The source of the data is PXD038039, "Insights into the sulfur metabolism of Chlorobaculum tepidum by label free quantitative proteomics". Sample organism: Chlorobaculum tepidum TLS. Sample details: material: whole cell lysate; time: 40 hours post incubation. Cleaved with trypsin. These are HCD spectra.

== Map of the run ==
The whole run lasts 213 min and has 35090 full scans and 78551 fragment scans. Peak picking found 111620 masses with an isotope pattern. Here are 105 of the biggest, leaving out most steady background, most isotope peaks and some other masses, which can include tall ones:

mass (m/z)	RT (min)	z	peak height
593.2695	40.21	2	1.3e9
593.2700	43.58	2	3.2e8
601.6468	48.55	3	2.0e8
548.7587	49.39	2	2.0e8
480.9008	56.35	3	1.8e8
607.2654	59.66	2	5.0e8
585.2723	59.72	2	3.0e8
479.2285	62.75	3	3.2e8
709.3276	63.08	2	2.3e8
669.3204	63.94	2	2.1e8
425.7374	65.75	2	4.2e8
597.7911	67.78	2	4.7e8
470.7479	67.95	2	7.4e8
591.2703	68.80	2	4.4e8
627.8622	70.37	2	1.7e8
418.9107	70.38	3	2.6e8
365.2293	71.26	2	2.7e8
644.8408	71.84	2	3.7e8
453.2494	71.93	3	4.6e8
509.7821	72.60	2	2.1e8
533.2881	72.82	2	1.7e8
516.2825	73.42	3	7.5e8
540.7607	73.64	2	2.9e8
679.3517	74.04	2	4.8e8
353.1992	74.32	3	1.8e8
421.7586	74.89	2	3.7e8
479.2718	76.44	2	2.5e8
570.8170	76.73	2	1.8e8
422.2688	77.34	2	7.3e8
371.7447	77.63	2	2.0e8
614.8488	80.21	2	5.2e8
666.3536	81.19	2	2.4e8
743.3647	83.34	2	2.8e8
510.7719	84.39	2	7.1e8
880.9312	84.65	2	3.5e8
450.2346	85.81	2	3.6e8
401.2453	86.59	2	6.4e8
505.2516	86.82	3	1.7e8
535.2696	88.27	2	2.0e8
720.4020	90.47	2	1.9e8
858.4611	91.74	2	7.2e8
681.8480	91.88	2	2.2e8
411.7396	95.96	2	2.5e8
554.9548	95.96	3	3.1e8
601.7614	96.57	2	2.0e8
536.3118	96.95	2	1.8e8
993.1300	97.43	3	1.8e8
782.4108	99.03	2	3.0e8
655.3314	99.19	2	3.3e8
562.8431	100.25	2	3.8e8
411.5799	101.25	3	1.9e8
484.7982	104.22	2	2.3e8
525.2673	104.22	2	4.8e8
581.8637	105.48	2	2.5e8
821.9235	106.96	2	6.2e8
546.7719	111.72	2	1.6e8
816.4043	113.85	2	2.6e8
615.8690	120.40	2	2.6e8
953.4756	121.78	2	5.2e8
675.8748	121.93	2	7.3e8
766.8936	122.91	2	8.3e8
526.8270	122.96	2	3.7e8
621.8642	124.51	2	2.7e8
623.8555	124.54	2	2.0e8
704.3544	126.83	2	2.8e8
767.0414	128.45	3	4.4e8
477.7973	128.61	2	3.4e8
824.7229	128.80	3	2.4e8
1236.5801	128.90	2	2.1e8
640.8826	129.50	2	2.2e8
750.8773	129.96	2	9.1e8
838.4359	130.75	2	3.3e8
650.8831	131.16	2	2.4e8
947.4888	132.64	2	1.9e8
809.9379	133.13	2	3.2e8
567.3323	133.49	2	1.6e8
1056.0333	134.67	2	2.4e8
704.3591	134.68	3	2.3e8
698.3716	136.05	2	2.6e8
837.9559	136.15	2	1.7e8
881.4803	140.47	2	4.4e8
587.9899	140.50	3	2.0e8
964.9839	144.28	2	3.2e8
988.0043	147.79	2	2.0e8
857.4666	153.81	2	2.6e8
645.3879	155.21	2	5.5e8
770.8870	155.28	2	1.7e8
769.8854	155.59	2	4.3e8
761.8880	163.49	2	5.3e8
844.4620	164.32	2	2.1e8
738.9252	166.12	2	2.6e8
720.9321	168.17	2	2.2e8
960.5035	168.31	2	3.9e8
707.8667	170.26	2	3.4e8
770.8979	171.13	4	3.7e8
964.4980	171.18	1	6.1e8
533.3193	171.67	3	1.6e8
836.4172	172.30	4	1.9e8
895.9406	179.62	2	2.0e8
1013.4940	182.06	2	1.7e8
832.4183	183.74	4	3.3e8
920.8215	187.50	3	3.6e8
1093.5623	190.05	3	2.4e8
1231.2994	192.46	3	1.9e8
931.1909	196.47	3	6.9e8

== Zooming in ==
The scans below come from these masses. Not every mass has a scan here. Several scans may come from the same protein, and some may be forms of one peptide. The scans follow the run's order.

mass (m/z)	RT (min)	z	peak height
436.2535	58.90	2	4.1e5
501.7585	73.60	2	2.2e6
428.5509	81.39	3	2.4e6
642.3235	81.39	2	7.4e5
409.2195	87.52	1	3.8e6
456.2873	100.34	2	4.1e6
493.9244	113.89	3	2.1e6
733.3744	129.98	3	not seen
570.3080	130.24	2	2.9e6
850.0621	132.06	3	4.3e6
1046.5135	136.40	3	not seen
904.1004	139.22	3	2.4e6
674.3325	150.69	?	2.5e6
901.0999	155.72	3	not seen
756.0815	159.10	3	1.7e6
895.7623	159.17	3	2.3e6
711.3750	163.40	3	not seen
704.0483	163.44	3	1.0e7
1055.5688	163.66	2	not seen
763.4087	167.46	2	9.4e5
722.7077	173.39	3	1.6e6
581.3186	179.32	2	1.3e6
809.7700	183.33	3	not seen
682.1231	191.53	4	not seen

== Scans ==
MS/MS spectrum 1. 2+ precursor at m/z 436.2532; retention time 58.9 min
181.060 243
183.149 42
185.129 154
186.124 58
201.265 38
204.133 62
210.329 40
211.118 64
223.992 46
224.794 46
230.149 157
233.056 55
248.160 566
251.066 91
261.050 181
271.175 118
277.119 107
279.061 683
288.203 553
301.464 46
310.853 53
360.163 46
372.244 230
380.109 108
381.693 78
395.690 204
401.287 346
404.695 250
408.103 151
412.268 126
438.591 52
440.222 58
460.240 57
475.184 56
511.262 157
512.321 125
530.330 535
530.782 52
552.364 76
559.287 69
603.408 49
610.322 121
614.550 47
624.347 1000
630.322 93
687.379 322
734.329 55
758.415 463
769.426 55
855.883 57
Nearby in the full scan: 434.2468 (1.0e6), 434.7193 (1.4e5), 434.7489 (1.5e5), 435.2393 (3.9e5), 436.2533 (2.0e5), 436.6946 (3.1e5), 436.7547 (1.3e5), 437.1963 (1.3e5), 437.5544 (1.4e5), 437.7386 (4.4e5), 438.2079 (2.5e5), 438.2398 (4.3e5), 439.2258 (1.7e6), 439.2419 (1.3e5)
Ranking: {"LAARPDTK": "95%"}
Source protein: Lipid-A-disaccharide synthase (lpxB, Q8KFP2)
Ion assignments:
  248.160 y2
  460.240 y4
  687.379 y6
  758.415 y7
  185.129 b2
  412.268 b4
  624.347 b6
  230.149 y2-H2O
  440.222 int ARPD

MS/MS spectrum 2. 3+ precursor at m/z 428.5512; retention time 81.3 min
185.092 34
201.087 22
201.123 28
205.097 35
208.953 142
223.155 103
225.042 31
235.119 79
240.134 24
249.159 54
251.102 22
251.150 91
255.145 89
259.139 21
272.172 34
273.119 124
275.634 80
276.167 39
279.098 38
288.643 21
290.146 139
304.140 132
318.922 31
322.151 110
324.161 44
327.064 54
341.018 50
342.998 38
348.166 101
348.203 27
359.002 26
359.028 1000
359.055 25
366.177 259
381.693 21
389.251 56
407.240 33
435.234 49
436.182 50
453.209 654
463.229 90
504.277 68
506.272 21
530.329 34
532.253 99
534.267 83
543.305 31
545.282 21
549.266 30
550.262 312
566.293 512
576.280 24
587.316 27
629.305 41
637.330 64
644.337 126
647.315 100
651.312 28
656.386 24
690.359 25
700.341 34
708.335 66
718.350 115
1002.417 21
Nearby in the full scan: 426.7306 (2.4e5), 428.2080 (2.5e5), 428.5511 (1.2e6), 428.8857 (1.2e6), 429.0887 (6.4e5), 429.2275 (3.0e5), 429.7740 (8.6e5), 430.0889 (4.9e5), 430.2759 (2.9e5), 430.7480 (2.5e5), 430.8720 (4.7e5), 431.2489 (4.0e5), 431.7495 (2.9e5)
Ranking: {"SPHIDPALYDR": "99%"}
Source protein: Lipid-A-disaccharide synthase (lpxB, Q8KFP2)
Ion assignments:
  290.146 y2
  453.209 y3
  566.293 y4
  637.330 y5
  185.092 b2
  322.151 b3
  435.234 b4
  550.262 b5
  275.634 b5++
  647.315 b6
  324.161 b6++
  718.350 b7
  273.119 y2-NH3
  436.182 y3-NH3
  549.266 y4-NH3
  304.140 b3-H2O
  532.253 b5-H2O
  629.305 b6-H2O
  700.341 b7-H2O
  407.240 a4
  690.359 a7
  223.155 int HI-CO
  235.119 int PH
  251.102 int YD-CO
  251.150 int HI
  279.098 int YD
  348.203 int PHI
  366.177 int HID
  463.229 int PHID

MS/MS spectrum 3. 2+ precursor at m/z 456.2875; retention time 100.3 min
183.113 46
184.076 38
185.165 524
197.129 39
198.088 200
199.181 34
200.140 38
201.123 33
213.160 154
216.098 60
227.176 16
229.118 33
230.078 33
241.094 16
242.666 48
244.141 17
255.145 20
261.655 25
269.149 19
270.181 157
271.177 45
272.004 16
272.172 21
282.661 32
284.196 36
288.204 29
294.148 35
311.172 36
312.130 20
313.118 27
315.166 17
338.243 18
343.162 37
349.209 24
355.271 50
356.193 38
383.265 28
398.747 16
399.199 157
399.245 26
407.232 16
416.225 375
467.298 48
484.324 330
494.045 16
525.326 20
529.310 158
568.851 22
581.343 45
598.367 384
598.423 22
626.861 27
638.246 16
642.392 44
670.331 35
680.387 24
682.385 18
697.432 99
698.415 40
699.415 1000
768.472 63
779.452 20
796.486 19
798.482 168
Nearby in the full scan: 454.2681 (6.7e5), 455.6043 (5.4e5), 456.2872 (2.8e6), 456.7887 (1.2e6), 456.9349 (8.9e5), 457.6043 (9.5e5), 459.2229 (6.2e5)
Ranking: {"IVGLLPGSR": "99%"}
Source protein: Lipid-A-disaccharide synthase (lpxB, Q8KFP2)
Ion assignments:
  416.225 y4
  529.310 y5
  642.392 y6
  699.415 y7
  798.482 y8
  213.160 b2
  270.181 b3
  383.265 b4
  244.141 y2-H2O
  399.199 y4-NH3
  682.385 y7-NH3
  185.165 a2
  355.271 a4
  199.181 int LL-CO
  227.176 int LL
  284.196 int GLL

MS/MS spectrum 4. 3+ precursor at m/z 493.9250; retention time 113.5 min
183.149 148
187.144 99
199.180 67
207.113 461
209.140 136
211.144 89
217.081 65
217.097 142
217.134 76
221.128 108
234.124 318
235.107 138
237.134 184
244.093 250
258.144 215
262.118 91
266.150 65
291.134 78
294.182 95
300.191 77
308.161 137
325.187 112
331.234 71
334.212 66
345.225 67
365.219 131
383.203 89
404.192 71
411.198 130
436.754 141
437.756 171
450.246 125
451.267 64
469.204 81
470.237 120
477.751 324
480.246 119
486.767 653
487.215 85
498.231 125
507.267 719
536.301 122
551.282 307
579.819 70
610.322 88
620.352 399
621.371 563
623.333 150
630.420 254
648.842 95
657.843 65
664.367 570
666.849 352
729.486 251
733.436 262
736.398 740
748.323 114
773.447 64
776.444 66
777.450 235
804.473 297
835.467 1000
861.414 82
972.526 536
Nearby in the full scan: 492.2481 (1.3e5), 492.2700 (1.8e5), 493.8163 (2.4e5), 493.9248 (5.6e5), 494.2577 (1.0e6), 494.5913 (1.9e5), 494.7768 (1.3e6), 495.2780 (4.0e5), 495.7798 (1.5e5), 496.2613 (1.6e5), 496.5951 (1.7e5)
Ranking: {"FSSSVHVDGLLYR": "99%"}
Source protein: Argininosuccinate lyase (argH, Q8KDJ5)
Ion assignments:
  451.267 y3
  621.371 y5
  736.398 y6
  835.467 y7
  972.526 y8
  486.767 y8++
  536.301 y9++
  579.819 y10++
  623.333 y11++
  666.849 y12++
  235.107 b2
  657.843 y12-H2O++
  217.097 b2-H2O
  207.113 a2
  411.198 int SSVH
Apparently also in the isolation window: NFGDDKAIIGGFAR/3 at m/z 494.26, with b2 262.118, y4 450.246, y5 507.267, y6 620.352, y7 733.436, b7 748.323, y8 804.473, b8 861.414

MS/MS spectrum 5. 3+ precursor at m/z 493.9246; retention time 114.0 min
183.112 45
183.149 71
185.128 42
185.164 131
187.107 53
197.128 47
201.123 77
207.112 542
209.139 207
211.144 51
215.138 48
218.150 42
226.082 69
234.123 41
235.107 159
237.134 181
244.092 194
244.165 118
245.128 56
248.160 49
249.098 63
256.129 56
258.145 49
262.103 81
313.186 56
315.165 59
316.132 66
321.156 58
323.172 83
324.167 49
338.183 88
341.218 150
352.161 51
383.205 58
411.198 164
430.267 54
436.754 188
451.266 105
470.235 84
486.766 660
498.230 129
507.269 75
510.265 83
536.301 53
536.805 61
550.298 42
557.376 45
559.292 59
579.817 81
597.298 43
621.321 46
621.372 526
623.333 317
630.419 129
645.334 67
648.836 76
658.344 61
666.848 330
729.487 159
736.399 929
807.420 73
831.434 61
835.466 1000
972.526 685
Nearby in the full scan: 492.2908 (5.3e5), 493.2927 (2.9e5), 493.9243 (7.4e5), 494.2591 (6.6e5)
The same precursor as scan 4. The peaks in common include scan 4's y6, y7, y8, y8++, y9++, y10++, y11++ and y12++.
Ranking: {"FSSSVHVDGLLYR": "99%"}
Source protein: Argininosuccinate lyase (argH, Q8KDJ5)
Ion assignments:
  338.183 y2
  451.266 y3
  621.372 y5
  736.399 y6
  835.466 y7
  972.526 y8
  486.766 y8++
  536.301 y9++
  579.817 y10++
  623.333 y11++
  666.848 y12++
  235.107 b2
  321.156 y2-NH3
  207.112 a2
  187.107 int SV
  209.139 int VH-CO
  237.134 int VH
  244.092 int SSS-H2O
  262.103 int SSS
  324.167 int SVH
  352.161 int HVD
  411.198 int SSVH
  536.805 y9++ 13C

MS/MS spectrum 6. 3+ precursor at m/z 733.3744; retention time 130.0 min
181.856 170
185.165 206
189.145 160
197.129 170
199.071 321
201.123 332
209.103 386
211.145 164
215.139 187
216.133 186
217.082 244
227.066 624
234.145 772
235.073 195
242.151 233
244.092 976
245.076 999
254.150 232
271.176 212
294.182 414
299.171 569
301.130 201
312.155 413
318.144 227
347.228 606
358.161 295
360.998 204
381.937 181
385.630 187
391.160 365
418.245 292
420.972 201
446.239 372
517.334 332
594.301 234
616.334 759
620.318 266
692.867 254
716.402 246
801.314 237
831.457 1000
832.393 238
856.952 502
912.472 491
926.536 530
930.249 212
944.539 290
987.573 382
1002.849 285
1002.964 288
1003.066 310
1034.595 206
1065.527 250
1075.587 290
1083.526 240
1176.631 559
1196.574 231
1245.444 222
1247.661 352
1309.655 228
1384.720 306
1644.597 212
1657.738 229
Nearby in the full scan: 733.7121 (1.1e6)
Ranking: {"EDIQGSIAHATMLGEQGIISK": "99%"}
Source protein: Argininosuccinate lyase (argH, Q8KDJ5)
Ion assignments:
  234.145 y2
  347.228 y3
  517.334 y5
  831.457 y8
  944.539 y9
  1075.587 y10
  1176.631 y11
  1247.661 y12
  1384.720 y13
  692.867 y13++
  856.952 y17++
  245.076 b2
  358.161 b3
  216.133 y2-H2O
  926.536 y9-H2O
  912.472 y18-NH3++
  227.066 b2-H2O
  832.393 b16-H2O++
  217.082 a2
  201.123 int SI
  209.103 int AH
  242.151 int IQ
  299.171 int IQG

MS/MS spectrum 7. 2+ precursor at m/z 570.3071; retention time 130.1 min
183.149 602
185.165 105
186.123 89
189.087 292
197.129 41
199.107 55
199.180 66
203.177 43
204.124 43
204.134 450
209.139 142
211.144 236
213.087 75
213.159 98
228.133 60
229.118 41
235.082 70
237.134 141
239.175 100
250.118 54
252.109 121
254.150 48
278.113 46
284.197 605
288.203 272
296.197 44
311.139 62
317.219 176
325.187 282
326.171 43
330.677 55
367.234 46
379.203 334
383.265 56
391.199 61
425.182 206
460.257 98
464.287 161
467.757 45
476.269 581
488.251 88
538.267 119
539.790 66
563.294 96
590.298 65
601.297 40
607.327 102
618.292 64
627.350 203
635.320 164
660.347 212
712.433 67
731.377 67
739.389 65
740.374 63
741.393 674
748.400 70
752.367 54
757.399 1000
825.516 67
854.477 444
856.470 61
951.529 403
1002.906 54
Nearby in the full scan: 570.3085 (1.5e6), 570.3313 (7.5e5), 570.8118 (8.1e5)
Ranking: {"TSPLNYFIGK": "99%"}
Source protein: Lipid-A-disaccharide synthase (lpxB, Q8KFP2)
Ion assignments:
  204.134 y2
  317.219 y3
  464.287 y4
  627.350 y5
  741.393 y6
  854.477 y7
  951.529 y8
  476.269 y8++
  189.087 b2
  186.123 y2-H2O
  467.757 y8-NH3++
  325.187 int PLN
  391.199 int LNY
  425.182 int NYF
  488.251 int PLNY
  538.267 int LNYF
  635.320 int PLNYF
  748.400 int PLNYFI
Apparently also in the isolation window: GILVPPGPFSR/2 at m/z 570.33, with b3 284.197, b4 383.265, y5 563.294, y6 660.347, y7 757.399, y8 856.470

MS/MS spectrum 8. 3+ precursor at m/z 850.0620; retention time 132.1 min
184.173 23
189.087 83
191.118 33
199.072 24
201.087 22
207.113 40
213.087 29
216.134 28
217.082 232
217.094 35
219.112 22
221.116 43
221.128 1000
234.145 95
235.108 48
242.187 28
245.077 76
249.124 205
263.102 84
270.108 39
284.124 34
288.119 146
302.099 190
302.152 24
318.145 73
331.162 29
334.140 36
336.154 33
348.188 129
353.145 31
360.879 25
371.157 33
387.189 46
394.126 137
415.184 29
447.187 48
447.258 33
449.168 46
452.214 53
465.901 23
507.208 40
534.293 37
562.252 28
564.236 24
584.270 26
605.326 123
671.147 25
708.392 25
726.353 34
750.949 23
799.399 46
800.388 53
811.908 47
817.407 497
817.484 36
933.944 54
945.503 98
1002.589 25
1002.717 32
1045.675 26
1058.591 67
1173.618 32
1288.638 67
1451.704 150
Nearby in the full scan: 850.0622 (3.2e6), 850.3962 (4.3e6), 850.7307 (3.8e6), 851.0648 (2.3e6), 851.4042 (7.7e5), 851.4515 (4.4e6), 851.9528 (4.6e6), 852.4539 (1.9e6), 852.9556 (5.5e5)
Ranking: {"TFSEAFDEGIYDDLKPDASVNSK": "99%"}
Source protein: Argininosuccinate lyase (argH, Q8KDJ5)
Ion assignments:
  234.145 y2
  348.188 y3
  447.258 y4
  534.293 y5
  605.326 y6
  817.407 y8
  945.503 y9
  1058.591 y10
  1173.618 y11
  1288.638 y12
  1451.704 y13
  726.353 y13++
  249.124 b2
  336.154 b3
  216.134 y2-H2O
  331.162 y3-NH3
  799.399 y8-H2O
  800.388 y8-NH3
  318.145 b3-H2O
  447.187 b4-H2O
  221.128 a2
  189.087 int SE-CO
  191.118 int AF-CO
  199.072 int SE-H2O
  201.087 int EA
  207.113 int FS-CO
  213.087 int PD
  217.082 int SE
  219.112 int AF
  235.108 int FS
  242.187 int LK
  245.077 int DE
  263.102 int FD
  270.108 int SEA-H2O
  284.124 int PDA
  288.119 int SEA
  302.099 int DEG
  334.140 int AFD
  371.157 int PDAS
  394.126 int YDD
  415.184 int DEGI
  449.168 int FDEG
  507.208 int IYDD
  584.270 int PDASVN

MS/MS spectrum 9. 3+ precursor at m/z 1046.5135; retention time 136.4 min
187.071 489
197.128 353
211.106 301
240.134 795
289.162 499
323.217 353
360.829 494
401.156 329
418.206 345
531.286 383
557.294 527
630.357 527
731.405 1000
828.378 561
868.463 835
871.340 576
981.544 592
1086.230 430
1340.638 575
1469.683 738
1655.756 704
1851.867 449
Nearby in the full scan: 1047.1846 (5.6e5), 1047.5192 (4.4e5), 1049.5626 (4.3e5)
Ranking: {"AVEKEIESGELTPVWEDEDIHTVIENR": "90%"}
Source protein: Argininosuccinate lyase (argH, Q8KDJ5)
Ion assignments:
  289.162 y2
  418.206 y3
  531.286 y4
  630.357 y5
  731.405 y6
  868.463 y7
  981.544 y8
  1340.638 y11
  1469.683 y12
  1655.756 y13
  828.378 y13++
  1851.867 y15
  557.294 b5
  187.071 int GE
  197.128 int PV

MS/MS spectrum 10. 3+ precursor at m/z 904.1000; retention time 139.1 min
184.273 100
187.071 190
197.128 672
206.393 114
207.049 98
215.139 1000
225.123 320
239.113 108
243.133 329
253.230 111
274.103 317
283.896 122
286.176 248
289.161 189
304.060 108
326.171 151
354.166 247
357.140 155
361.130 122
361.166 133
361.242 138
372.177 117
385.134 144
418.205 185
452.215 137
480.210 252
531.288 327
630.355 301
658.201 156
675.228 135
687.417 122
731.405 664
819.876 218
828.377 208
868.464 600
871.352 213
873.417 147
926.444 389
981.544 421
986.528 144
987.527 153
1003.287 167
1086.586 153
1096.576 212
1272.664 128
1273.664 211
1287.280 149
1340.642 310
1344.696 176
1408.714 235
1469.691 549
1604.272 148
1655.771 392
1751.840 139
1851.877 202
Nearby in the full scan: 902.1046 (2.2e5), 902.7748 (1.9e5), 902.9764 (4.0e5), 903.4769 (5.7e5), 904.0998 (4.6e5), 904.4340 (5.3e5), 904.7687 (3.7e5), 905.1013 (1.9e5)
Compared with scan 9, this peptide measures about 427.24 Da lighter. The peaks in common include that scan's y6, y7, y8, y11, y12, y13, y13++ and y15.
Ranking: {"EIESGELTPVWEDEDIHTVIENR": "99%"}
Source protein: Argininosuccinate lyase (argH, Q8KDJ5)
Ion assignments:
  289.161 y2
  418.205 y3
  531.288 y4
  630.355 y5
  731.405 y6
  868.464 y7
  981.544 y8
  1096.576 y9
  1340.642 y11
  1469.691 y12
  1655.771 y13
  828.377 y13++
  1851.877 y15
  926.444 y15++
  243.133 b2
  372.177 b3
  819.876 y13-NH3++
  225.123 b2-H2O
  354.166 b3-H2O
  215.139 a2
  187.071 int GE
  197.128 int PV
  239.113 int HT
  274.103 int ESG

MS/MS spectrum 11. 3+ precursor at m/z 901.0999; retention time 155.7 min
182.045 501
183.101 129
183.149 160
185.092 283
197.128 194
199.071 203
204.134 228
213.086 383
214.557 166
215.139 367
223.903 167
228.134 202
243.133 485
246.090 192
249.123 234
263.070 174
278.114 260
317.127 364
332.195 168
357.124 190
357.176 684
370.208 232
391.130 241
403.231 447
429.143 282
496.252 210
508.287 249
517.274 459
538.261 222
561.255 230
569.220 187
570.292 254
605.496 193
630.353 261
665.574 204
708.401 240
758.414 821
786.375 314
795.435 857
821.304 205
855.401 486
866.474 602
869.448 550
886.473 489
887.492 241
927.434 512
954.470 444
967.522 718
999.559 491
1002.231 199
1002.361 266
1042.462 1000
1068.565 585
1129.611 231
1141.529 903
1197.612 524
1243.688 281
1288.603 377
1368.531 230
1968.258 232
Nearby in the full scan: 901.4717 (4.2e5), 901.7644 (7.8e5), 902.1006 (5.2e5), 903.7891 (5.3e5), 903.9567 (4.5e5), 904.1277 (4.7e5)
Ranking: {"DM[+15.9949]QEDKPPLFDTAETTASSLSVFR": "90%"}
Source protein: Argininosuccinate lyase (argH, Q8KDJ5)
Ion assignments:
  508.287 y4
  708.401 y6
  795.435 y7
  866.474 y8
  967.522 y9
  1068.565 y10
  1197.612 y11
  263.070 b2
  391.130 b3
  199.071 b2-CH4SO

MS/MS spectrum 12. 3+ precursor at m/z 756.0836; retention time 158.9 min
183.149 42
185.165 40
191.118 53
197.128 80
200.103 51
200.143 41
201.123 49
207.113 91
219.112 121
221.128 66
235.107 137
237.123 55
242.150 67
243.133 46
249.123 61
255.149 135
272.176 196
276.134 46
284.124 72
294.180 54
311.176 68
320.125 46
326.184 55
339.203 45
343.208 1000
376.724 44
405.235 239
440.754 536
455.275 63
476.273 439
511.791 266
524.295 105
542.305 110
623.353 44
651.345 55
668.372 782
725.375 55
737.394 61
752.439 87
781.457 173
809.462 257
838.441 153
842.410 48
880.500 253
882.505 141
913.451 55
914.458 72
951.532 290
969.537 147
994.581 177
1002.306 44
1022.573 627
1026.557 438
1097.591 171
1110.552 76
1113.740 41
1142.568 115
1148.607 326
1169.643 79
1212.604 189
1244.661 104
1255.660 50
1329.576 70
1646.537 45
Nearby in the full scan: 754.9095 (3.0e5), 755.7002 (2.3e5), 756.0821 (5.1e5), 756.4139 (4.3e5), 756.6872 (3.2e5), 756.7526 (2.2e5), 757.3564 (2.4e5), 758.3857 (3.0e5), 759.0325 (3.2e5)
Ranking: {"RANISPLGAAAFAGSTLPLDPAR": "99%"}
Source protein: Argininosuccinate lyase (argH, Q8KDJ5)
Ion assignments:
  343.208 y3
  668.372 y6
  781.457 y7
  882.505 y8
  969.537 y9
  1026.557 y10
  1097.591 y11
  1244.661 y12
  455.275 b4
  542.305 b5
  752.439 b7
  376.724 b7++
  809.462 b8
  405.235 b8++
  880.500 b9
  440.754 b9++
  951.532 b10
  476.273 b10++
  1022.573 b11
  511.791 b11++
  1169.643 b12
  326.184 y3-NH3
  651.345 y6-NH3
  524.295 b5-H2O
  311.176 b6-H2O++
  994.581 a11
  191.118 int AF-CO
  200.103 int GAA
  201.123 int IS
  219.112 int AF
  242.150 int LGA
  276.134 int FAG
  284.124 int DPA
  339.203 int PLGA

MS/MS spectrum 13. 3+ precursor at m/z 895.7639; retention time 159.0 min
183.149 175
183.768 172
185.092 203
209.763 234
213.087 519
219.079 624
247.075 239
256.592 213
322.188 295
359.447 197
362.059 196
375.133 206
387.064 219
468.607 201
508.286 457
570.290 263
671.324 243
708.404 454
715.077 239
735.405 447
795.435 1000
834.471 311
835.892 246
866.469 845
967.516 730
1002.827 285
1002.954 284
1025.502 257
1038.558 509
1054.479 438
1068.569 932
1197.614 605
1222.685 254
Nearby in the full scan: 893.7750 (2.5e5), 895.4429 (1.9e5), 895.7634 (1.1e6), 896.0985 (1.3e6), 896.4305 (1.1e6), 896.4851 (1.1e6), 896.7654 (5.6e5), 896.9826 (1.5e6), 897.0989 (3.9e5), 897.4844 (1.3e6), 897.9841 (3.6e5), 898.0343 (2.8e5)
Against scan 11, the neutral mass is about 16.01 Da lighter. The peaks in common include scan 11's y4, y6, y7, y8, y9, y10 and y11.
Ranking: {"DMQEDKPPLFDTAETTASSLSVFR": "90%"}
Source protein: Argininosuccinate lyase (argH, Q8KDJ5)
Ion assignments:
  322.188 y2
  508.286 y4
  708.404 y6
  795.435 y7
  866.469 y8
  967.516 y9
  1068.569 y10
  1197.614 y11
  247.075 b2
  375.133 b3
  1054.479 b9
  219.079 a2
Apparently also in the isolation window: VASTPNAIGFVGLGFVDK/2 at m/z 896.49, with b6 570.290, y7 735.405, y8 834.471, y10 1038.558, y12 1222.685

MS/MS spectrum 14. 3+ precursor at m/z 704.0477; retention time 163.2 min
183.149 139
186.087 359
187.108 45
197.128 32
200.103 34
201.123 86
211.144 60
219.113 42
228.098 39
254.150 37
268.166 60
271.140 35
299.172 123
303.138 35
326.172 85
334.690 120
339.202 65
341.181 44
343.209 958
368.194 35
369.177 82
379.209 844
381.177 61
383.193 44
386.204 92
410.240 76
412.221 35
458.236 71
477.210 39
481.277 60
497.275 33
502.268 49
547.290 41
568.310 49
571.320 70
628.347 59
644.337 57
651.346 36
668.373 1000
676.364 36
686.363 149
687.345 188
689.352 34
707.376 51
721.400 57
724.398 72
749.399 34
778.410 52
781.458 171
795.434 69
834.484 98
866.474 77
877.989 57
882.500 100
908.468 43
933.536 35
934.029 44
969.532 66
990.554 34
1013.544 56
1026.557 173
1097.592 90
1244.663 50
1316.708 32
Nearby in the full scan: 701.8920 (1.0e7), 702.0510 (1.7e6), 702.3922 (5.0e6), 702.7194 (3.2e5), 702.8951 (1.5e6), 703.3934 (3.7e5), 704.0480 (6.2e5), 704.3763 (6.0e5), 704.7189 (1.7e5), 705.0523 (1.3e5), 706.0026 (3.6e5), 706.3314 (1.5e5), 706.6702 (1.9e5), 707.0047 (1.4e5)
Against scan 12, this peptide measures about 156.11 Da lighter. Recurring here: scan 12's y3, y6, y7, y8, y9, y10, y11 and y12. Moved by the same mass: that scan's b4 to 299.172 (b3 here), b5 to 386.204 (b4 here), b9 to 724.398 (b8 here), b10 to 795.434 (b9 here), b11 to 866.474 (b10 here).
Ranking: {"ANISPLGAAAFAGSTLPLDPAR": "99%"}
Source protein: Argininosuccinate lyase (argH, Q8KDJ5)
Ion assignments:
  343.209 y3
  458.236 y4
  571.320 y5
  668.373 y6
  334.690 y6++
  781.458 y7
  882.500 y8
  969.532 y9
  1026.557 y10
  1097.592 y11
  1244.663 y12
  186.087 b2
  299.172 b3
  386.204 b4
  724.398 b8
  795.434 b9
  866.474 b10
  1013.544 b11
  651.346 y6-NH3
  368.194 b4-H2O
  369.177 b4-NH3
  707.376 b8-NH3
  778.410 b9-NH3
  183.149 int PL-CO
  200.103 int GAA
  201.123 int IS
  211.144 int PL
  219.113 int AF
  268.166 int PLG
  271.140 int GAAA
  326.172 int PLD
  339.202 int PLGA
  410.240 int PLGAA
  412.221 int NISP
  481.277 int PLGAAA

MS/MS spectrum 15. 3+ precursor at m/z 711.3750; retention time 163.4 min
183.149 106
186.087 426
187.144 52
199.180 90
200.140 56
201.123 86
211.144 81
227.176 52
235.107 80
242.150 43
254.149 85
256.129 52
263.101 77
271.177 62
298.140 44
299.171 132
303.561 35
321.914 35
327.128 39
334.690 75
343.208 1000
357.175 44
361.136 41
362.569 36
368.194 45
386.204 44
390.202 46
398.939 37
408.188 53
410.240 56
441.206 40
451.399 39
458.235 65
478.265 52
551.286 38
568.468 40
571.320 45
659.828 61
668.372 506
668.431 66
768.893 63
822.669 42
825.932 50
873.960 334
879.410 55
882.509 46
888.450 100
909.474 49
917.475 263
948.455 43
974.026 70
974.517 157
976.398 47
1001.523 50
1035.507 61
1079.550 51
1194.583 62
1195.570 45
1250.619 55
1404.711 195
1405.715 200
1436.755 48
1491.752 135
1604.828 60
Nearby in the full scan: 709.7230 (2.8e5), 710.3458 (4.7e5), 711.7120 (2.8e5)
Ranking: unidentified

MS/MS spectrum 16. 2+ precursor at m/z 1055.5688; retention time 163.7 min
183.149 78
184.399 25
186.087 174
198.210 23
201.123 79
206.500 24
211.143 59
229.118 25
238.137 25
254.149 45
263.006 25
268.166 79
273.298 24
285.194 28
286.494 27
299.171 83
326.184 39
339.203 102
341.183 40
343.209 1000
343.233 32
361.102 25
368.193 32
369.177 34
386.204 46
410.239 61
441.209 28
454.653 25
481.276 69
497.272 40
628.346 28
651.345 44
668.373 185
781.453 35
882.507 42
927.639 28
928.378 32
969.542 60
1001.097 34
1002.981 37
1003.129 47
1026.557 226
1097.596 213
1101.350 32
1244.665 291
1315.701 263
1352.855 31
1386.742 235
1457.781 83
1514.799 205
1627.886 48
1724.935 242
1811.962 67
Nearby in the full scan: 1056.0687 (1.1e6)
Same neutral mass as scan 14, in a different charge state. Recurring here: scan 14's y3, y6, y7, y8, y9, y10, y11 and y12.
Ranking: {"ANISPLGAAAFAGSTLPLDPAR": "99%"}
Source protein: Argininosuccinate lyase (argH, Q8KDJ5)
Ion assignments:
  343.209 y3
  668.373 y6
  781.453 y7
  882.507 y8
  969.542 y9
  1026.557 y10
  1097.596 y11
  1244.665 y12
  1315.701 y13
  1386.742 y14
  1457.781 y15
  1514.799 y16
  1627.886 y17
  1724.935 y18
  1811.962 y19
  186.087 b2
  299.171 b3
  386.204 b4
  326.184 y3-NH3
  441.209 y4-NH3
  651.345 y6-NH3
  368.193 b4-H2O
  369.177 b4-NH3
  183.149 int PL-CO
  201.123 int IS
  211.143 int PL
  229.118 int LD
  268.166 int PLG
  339.203 int PLGA
  410.239 int PLGAA
  481.276 int PLGAAA

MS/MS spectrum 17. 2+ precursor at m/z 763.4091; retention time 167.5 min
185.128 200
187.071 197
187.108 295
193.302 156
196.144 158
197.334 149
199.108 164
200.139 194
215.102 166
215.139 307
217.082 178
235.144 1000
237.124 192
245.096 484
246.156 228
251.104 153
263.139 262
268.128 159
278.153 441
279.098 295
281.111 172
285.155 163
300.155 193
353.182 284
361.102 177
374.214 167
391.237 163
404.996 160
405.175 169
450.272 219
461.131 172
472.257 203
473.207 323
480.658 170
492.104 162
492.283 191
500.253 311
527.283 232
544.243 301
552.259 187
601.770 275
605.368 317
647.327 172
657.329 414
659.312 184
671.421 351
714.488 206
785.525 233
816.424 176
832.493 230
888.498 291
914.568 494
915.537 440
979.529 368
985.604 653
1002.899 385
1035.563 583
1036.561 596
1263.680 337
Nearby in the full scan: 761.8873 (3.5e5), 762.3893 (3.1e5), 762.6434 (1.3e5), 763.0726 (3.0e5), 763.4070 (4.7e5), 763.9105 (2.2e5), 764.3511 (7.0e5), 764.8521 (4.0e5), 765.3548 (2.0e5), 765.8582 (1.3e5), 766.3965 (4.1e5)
Ranking: {"VYGNLM[+15.9949]NLLTIMK": "99%"}
Source protein: Argininosuccinate lyase (argH, Q8KDJ5)
Ion assignments:
  278.153 y2
  391.237 y3
  492.283 y4
  605.368 y5
  832.493 y7
  979.529 y8
  1263.680 y11
  263.139 b2
  374.214 y3-NH3
  915.537 y8-CH4SO
  235.144 a2
  285.155 int GNL

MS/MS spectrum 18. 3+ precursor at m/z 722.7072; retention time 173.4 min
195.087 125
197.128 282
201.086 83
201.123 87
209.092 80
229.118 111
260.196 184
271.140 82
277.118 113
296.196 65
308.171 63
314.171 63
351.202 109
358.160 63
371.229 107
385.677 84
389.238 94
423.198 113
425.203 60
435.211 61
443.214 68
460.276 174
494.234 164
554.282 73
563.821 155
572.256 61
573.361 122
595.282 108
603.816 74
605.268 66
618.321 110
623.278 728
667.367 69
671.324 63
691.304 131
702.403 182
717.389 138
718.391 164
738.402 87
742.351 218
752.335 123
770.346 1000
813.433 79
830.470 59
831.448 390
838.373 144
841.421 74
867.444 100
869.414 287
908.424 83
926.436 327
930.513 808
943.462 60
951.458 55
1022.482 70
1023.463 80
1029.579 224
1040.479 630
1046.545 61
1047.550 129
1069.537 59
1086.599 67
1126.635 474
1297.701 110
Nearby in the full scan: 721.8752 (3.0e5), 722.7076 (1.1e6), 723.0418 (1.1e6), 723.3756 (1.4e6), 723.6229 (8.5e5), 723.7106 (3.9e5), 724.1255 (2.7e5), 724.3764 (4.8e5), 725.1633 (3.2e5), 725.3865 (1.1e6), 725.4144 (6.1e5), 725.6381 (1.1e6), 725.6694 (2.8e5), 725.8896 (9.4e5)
Ranking: {"HGIDAEFVGNPVVEELAELK": "99%"}
Source protein: Lipid-A-disaccharide synthase (lpxB, Q8KFP2)
Ion assignments:
  260.196 y2
  389.238 y3
  460.276 y4
  573.361 y5
  702.403 y6
  831.448 y7
  930.513 y8
  1029.579 y9
  1126.635 y10
  563.821 y10++
  1297.701 y12
  195.087 b2
  308.171 b3
  423.198 b4
  494.234 b5
  623.278 b6
  770.346 b7
  385.677 b7++
  869.414 b8
  435.211 b8++
  926.436 b9
  1040.479 b10
  371.229 y3-H2O
  813.433 y7-H2O
  605.268 b6-H2O
  752.335 b7-H2O
  908.424 b9-H2O
  595.282 a6
  742.351 a7
  841.421 a8
  197.128 int PV
  201.086 int AE
  201.123 int ID-CO
  229.118 int ID
  271.140 int VGN
  277.118 int EF
  296.196 int PVV
  314.171 int ELA
  358.160 int VEE
  443.214 int EELA
  554.282 int PVVEE
  667.367 int PVVEEL

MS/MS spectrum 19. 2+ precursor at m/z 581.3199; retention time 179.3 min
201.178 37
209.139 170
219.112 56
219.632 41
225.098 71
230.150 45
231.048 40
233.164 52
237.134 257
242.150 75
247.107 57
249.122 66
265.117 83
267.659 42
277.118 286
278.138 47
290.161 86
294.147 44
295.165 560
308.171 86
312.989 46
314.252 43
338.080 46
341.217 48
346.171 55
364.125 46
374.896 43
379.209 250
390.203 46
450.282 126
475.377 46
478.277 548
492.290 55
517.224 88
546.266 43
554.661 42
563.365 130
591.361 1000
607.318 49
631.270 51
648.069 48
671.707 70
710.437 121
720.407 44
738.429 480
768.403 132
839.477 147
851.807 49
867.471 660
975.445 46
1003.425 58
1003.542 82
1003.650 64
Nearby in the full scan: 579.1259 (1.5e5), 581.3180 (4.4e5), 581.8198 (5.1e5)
Ranking: {"HVAAVLFEYL": "99%"}
Source protein: Lipid-A-disaccharide synthase (lpxB, Q8KFP2)
Ion assignments:
  295.165 y2
  237.134 b2
  308.171 b3
  379.209 b4
  478.277 b5
  591.361 b6
  738.429 b7
  867.471 b8
  290.161 b3-H2O
  209.139 a2
  450.282 a5
  563.365 a6
  710.437 a7
  839.477 a8
  242.150 int VAA
  249.122 int FE-CO
  277.118 int FE
  341.217 int VAAV
  390.203 int LFE

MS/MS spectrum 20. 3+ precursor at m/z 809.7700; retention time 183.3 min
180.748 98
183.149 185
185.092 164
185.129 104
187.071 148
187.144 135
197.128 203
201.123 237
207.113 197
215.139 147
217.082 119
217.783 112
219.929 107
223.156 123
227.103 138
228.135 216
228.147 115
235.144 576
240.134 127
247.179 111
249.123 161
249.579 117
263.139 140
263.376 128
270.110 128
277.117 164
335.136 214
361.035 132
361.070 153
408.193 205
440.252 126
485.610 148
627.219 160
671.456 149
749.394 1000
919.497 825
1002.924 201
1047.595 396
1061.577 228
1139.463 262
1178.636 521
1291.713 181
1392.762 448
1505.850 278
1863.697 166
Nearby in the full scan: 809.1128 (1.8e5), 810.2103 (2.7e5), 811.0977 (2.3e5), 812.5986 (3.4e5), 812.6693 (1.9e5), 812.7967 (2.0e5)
Ranking: {"VYGNLM[+15.9949]NLLTIMKGLPLSYNR via the M+1 peak": "90%"}
Source protein: Argininosuccinate lyase (argH, Q8KDJ5)
Ion assignments:
  749.394 y6
  919.497 y8
  1047.595 y9
  1178.636 y10
  1291.713 y11
  1392.762 y12
  1505.850 y13
  263.139 b2
  235.144 a2
  187.144 int LT-CO
  197.128 int LT-H2O
  201.123 int LS
  215.139 int LT
  228.135 int NL
  335.136 int YGN

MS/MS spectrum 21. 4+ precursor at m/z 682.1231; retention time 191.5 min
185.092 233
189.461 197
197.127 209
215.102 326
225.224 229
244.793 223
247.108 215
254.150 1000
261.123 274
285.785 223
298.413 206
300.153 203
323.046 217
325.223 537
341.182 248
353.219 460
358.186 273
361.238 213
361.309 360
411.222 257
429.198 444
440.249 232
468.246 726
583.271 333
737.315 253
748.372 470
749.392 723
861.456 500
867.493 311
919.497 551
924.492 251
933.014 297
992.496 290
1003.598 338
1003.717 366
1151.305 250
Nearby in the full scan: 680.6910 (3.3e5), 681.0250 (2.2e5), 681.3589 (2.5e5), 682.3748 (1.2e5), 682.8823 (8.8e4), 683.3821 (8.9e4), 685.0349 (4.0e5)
Ranking: {"TGRVYGNLMNLLTIMKGLPLSYNR via the M+1 peak": "60%"}
Source protein: Argininosuccinate lyase (argH, Q8KDJ5), if the peptide is right
Ion assignments:
  749.392 y6
  919.497 y8
  748.372 b7
  861.456 b8
  992.496 b9
  261.123 y4-H2O++

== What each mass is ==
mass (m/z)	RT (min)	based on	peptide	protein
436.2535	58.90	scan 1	LAARPDTK	lpxB
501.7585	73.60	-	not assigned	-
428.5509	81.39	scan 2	SPHIDPALYDR	lpxB
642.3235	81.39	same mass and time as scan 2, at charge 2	SPHIDPALYDR	lpxB
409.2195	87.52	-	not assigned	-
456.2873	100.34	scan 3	IVGLLPGSR	lpxB
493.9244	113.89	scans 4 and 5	FSSSVHVDGLLYR	argH
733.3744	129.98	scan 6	EDIQGSIAHATMLGEQGIISK	argH
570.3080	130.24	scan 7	TSPLNYFIGK	lpxB
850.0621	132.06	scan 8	TFSEAFDEGIYDDLKPDASVNSK	argH
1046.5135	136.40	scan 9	AVEKEIESGELTPVWEDEDIHTVIENR	argH
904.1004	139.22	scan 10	EIESGELTPVWEDEDIHTVIENR	argH
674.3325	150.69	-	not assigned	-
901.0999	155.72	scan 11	DM[+15.9949]QEDKPPLFDTAETTASSLSVFR	argH
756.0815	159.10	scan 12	RANISPLGAAAFAGSTLPLDPAR	argH
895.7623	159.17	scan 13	DMQEDKPPLFDTAETTASSLSVFR	argH
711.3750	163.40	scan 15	not assigned	-
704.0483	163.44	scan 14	ANISPLGAAAFAGSTLPLDPAR	argH
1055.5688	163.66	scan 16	ANISPLGAAAFAGSTLPLDPAR	argH
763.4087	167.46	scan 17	VYGNLM[+15.9949]NLLTIMK	argH
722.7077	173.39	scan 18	HGIDAEFVGNPVVEELAELK	lpxB
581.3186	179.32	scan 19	HVAAVLFEYL	lpxB
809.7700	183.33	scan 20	VYGNLM[+15.9949]NLLTIMKGLPLSYNR via the M+1 peak	argH
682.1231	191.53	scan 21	TGRVYGNLMNLLTIMKGLPLSYNR via the M+1 peak (uncertain)	argH, if the peptide is right

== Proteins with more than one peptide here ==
- Scans 1, 2, 3, 7, 18 and 19: 6 peptides of Lipid-A-disaccharide synthase (lpxB, Q8KFP2). These scans cover residues 28-35, 155-174, 193-201, 232-242, 290-299 and 373-382 of its 382 residues.
- Scans 4, 5, 6, 8, 9, 10, 11, 12, 13, 14, 16, 17 and 20: 10 peptides of Argininosuccinate lyase (argH, Q8KDJ5). These scans cover residues 27-60, 72-98, 196-218, 306-350 and 419-441 of its 463 residues. Scan 21 may belong here too.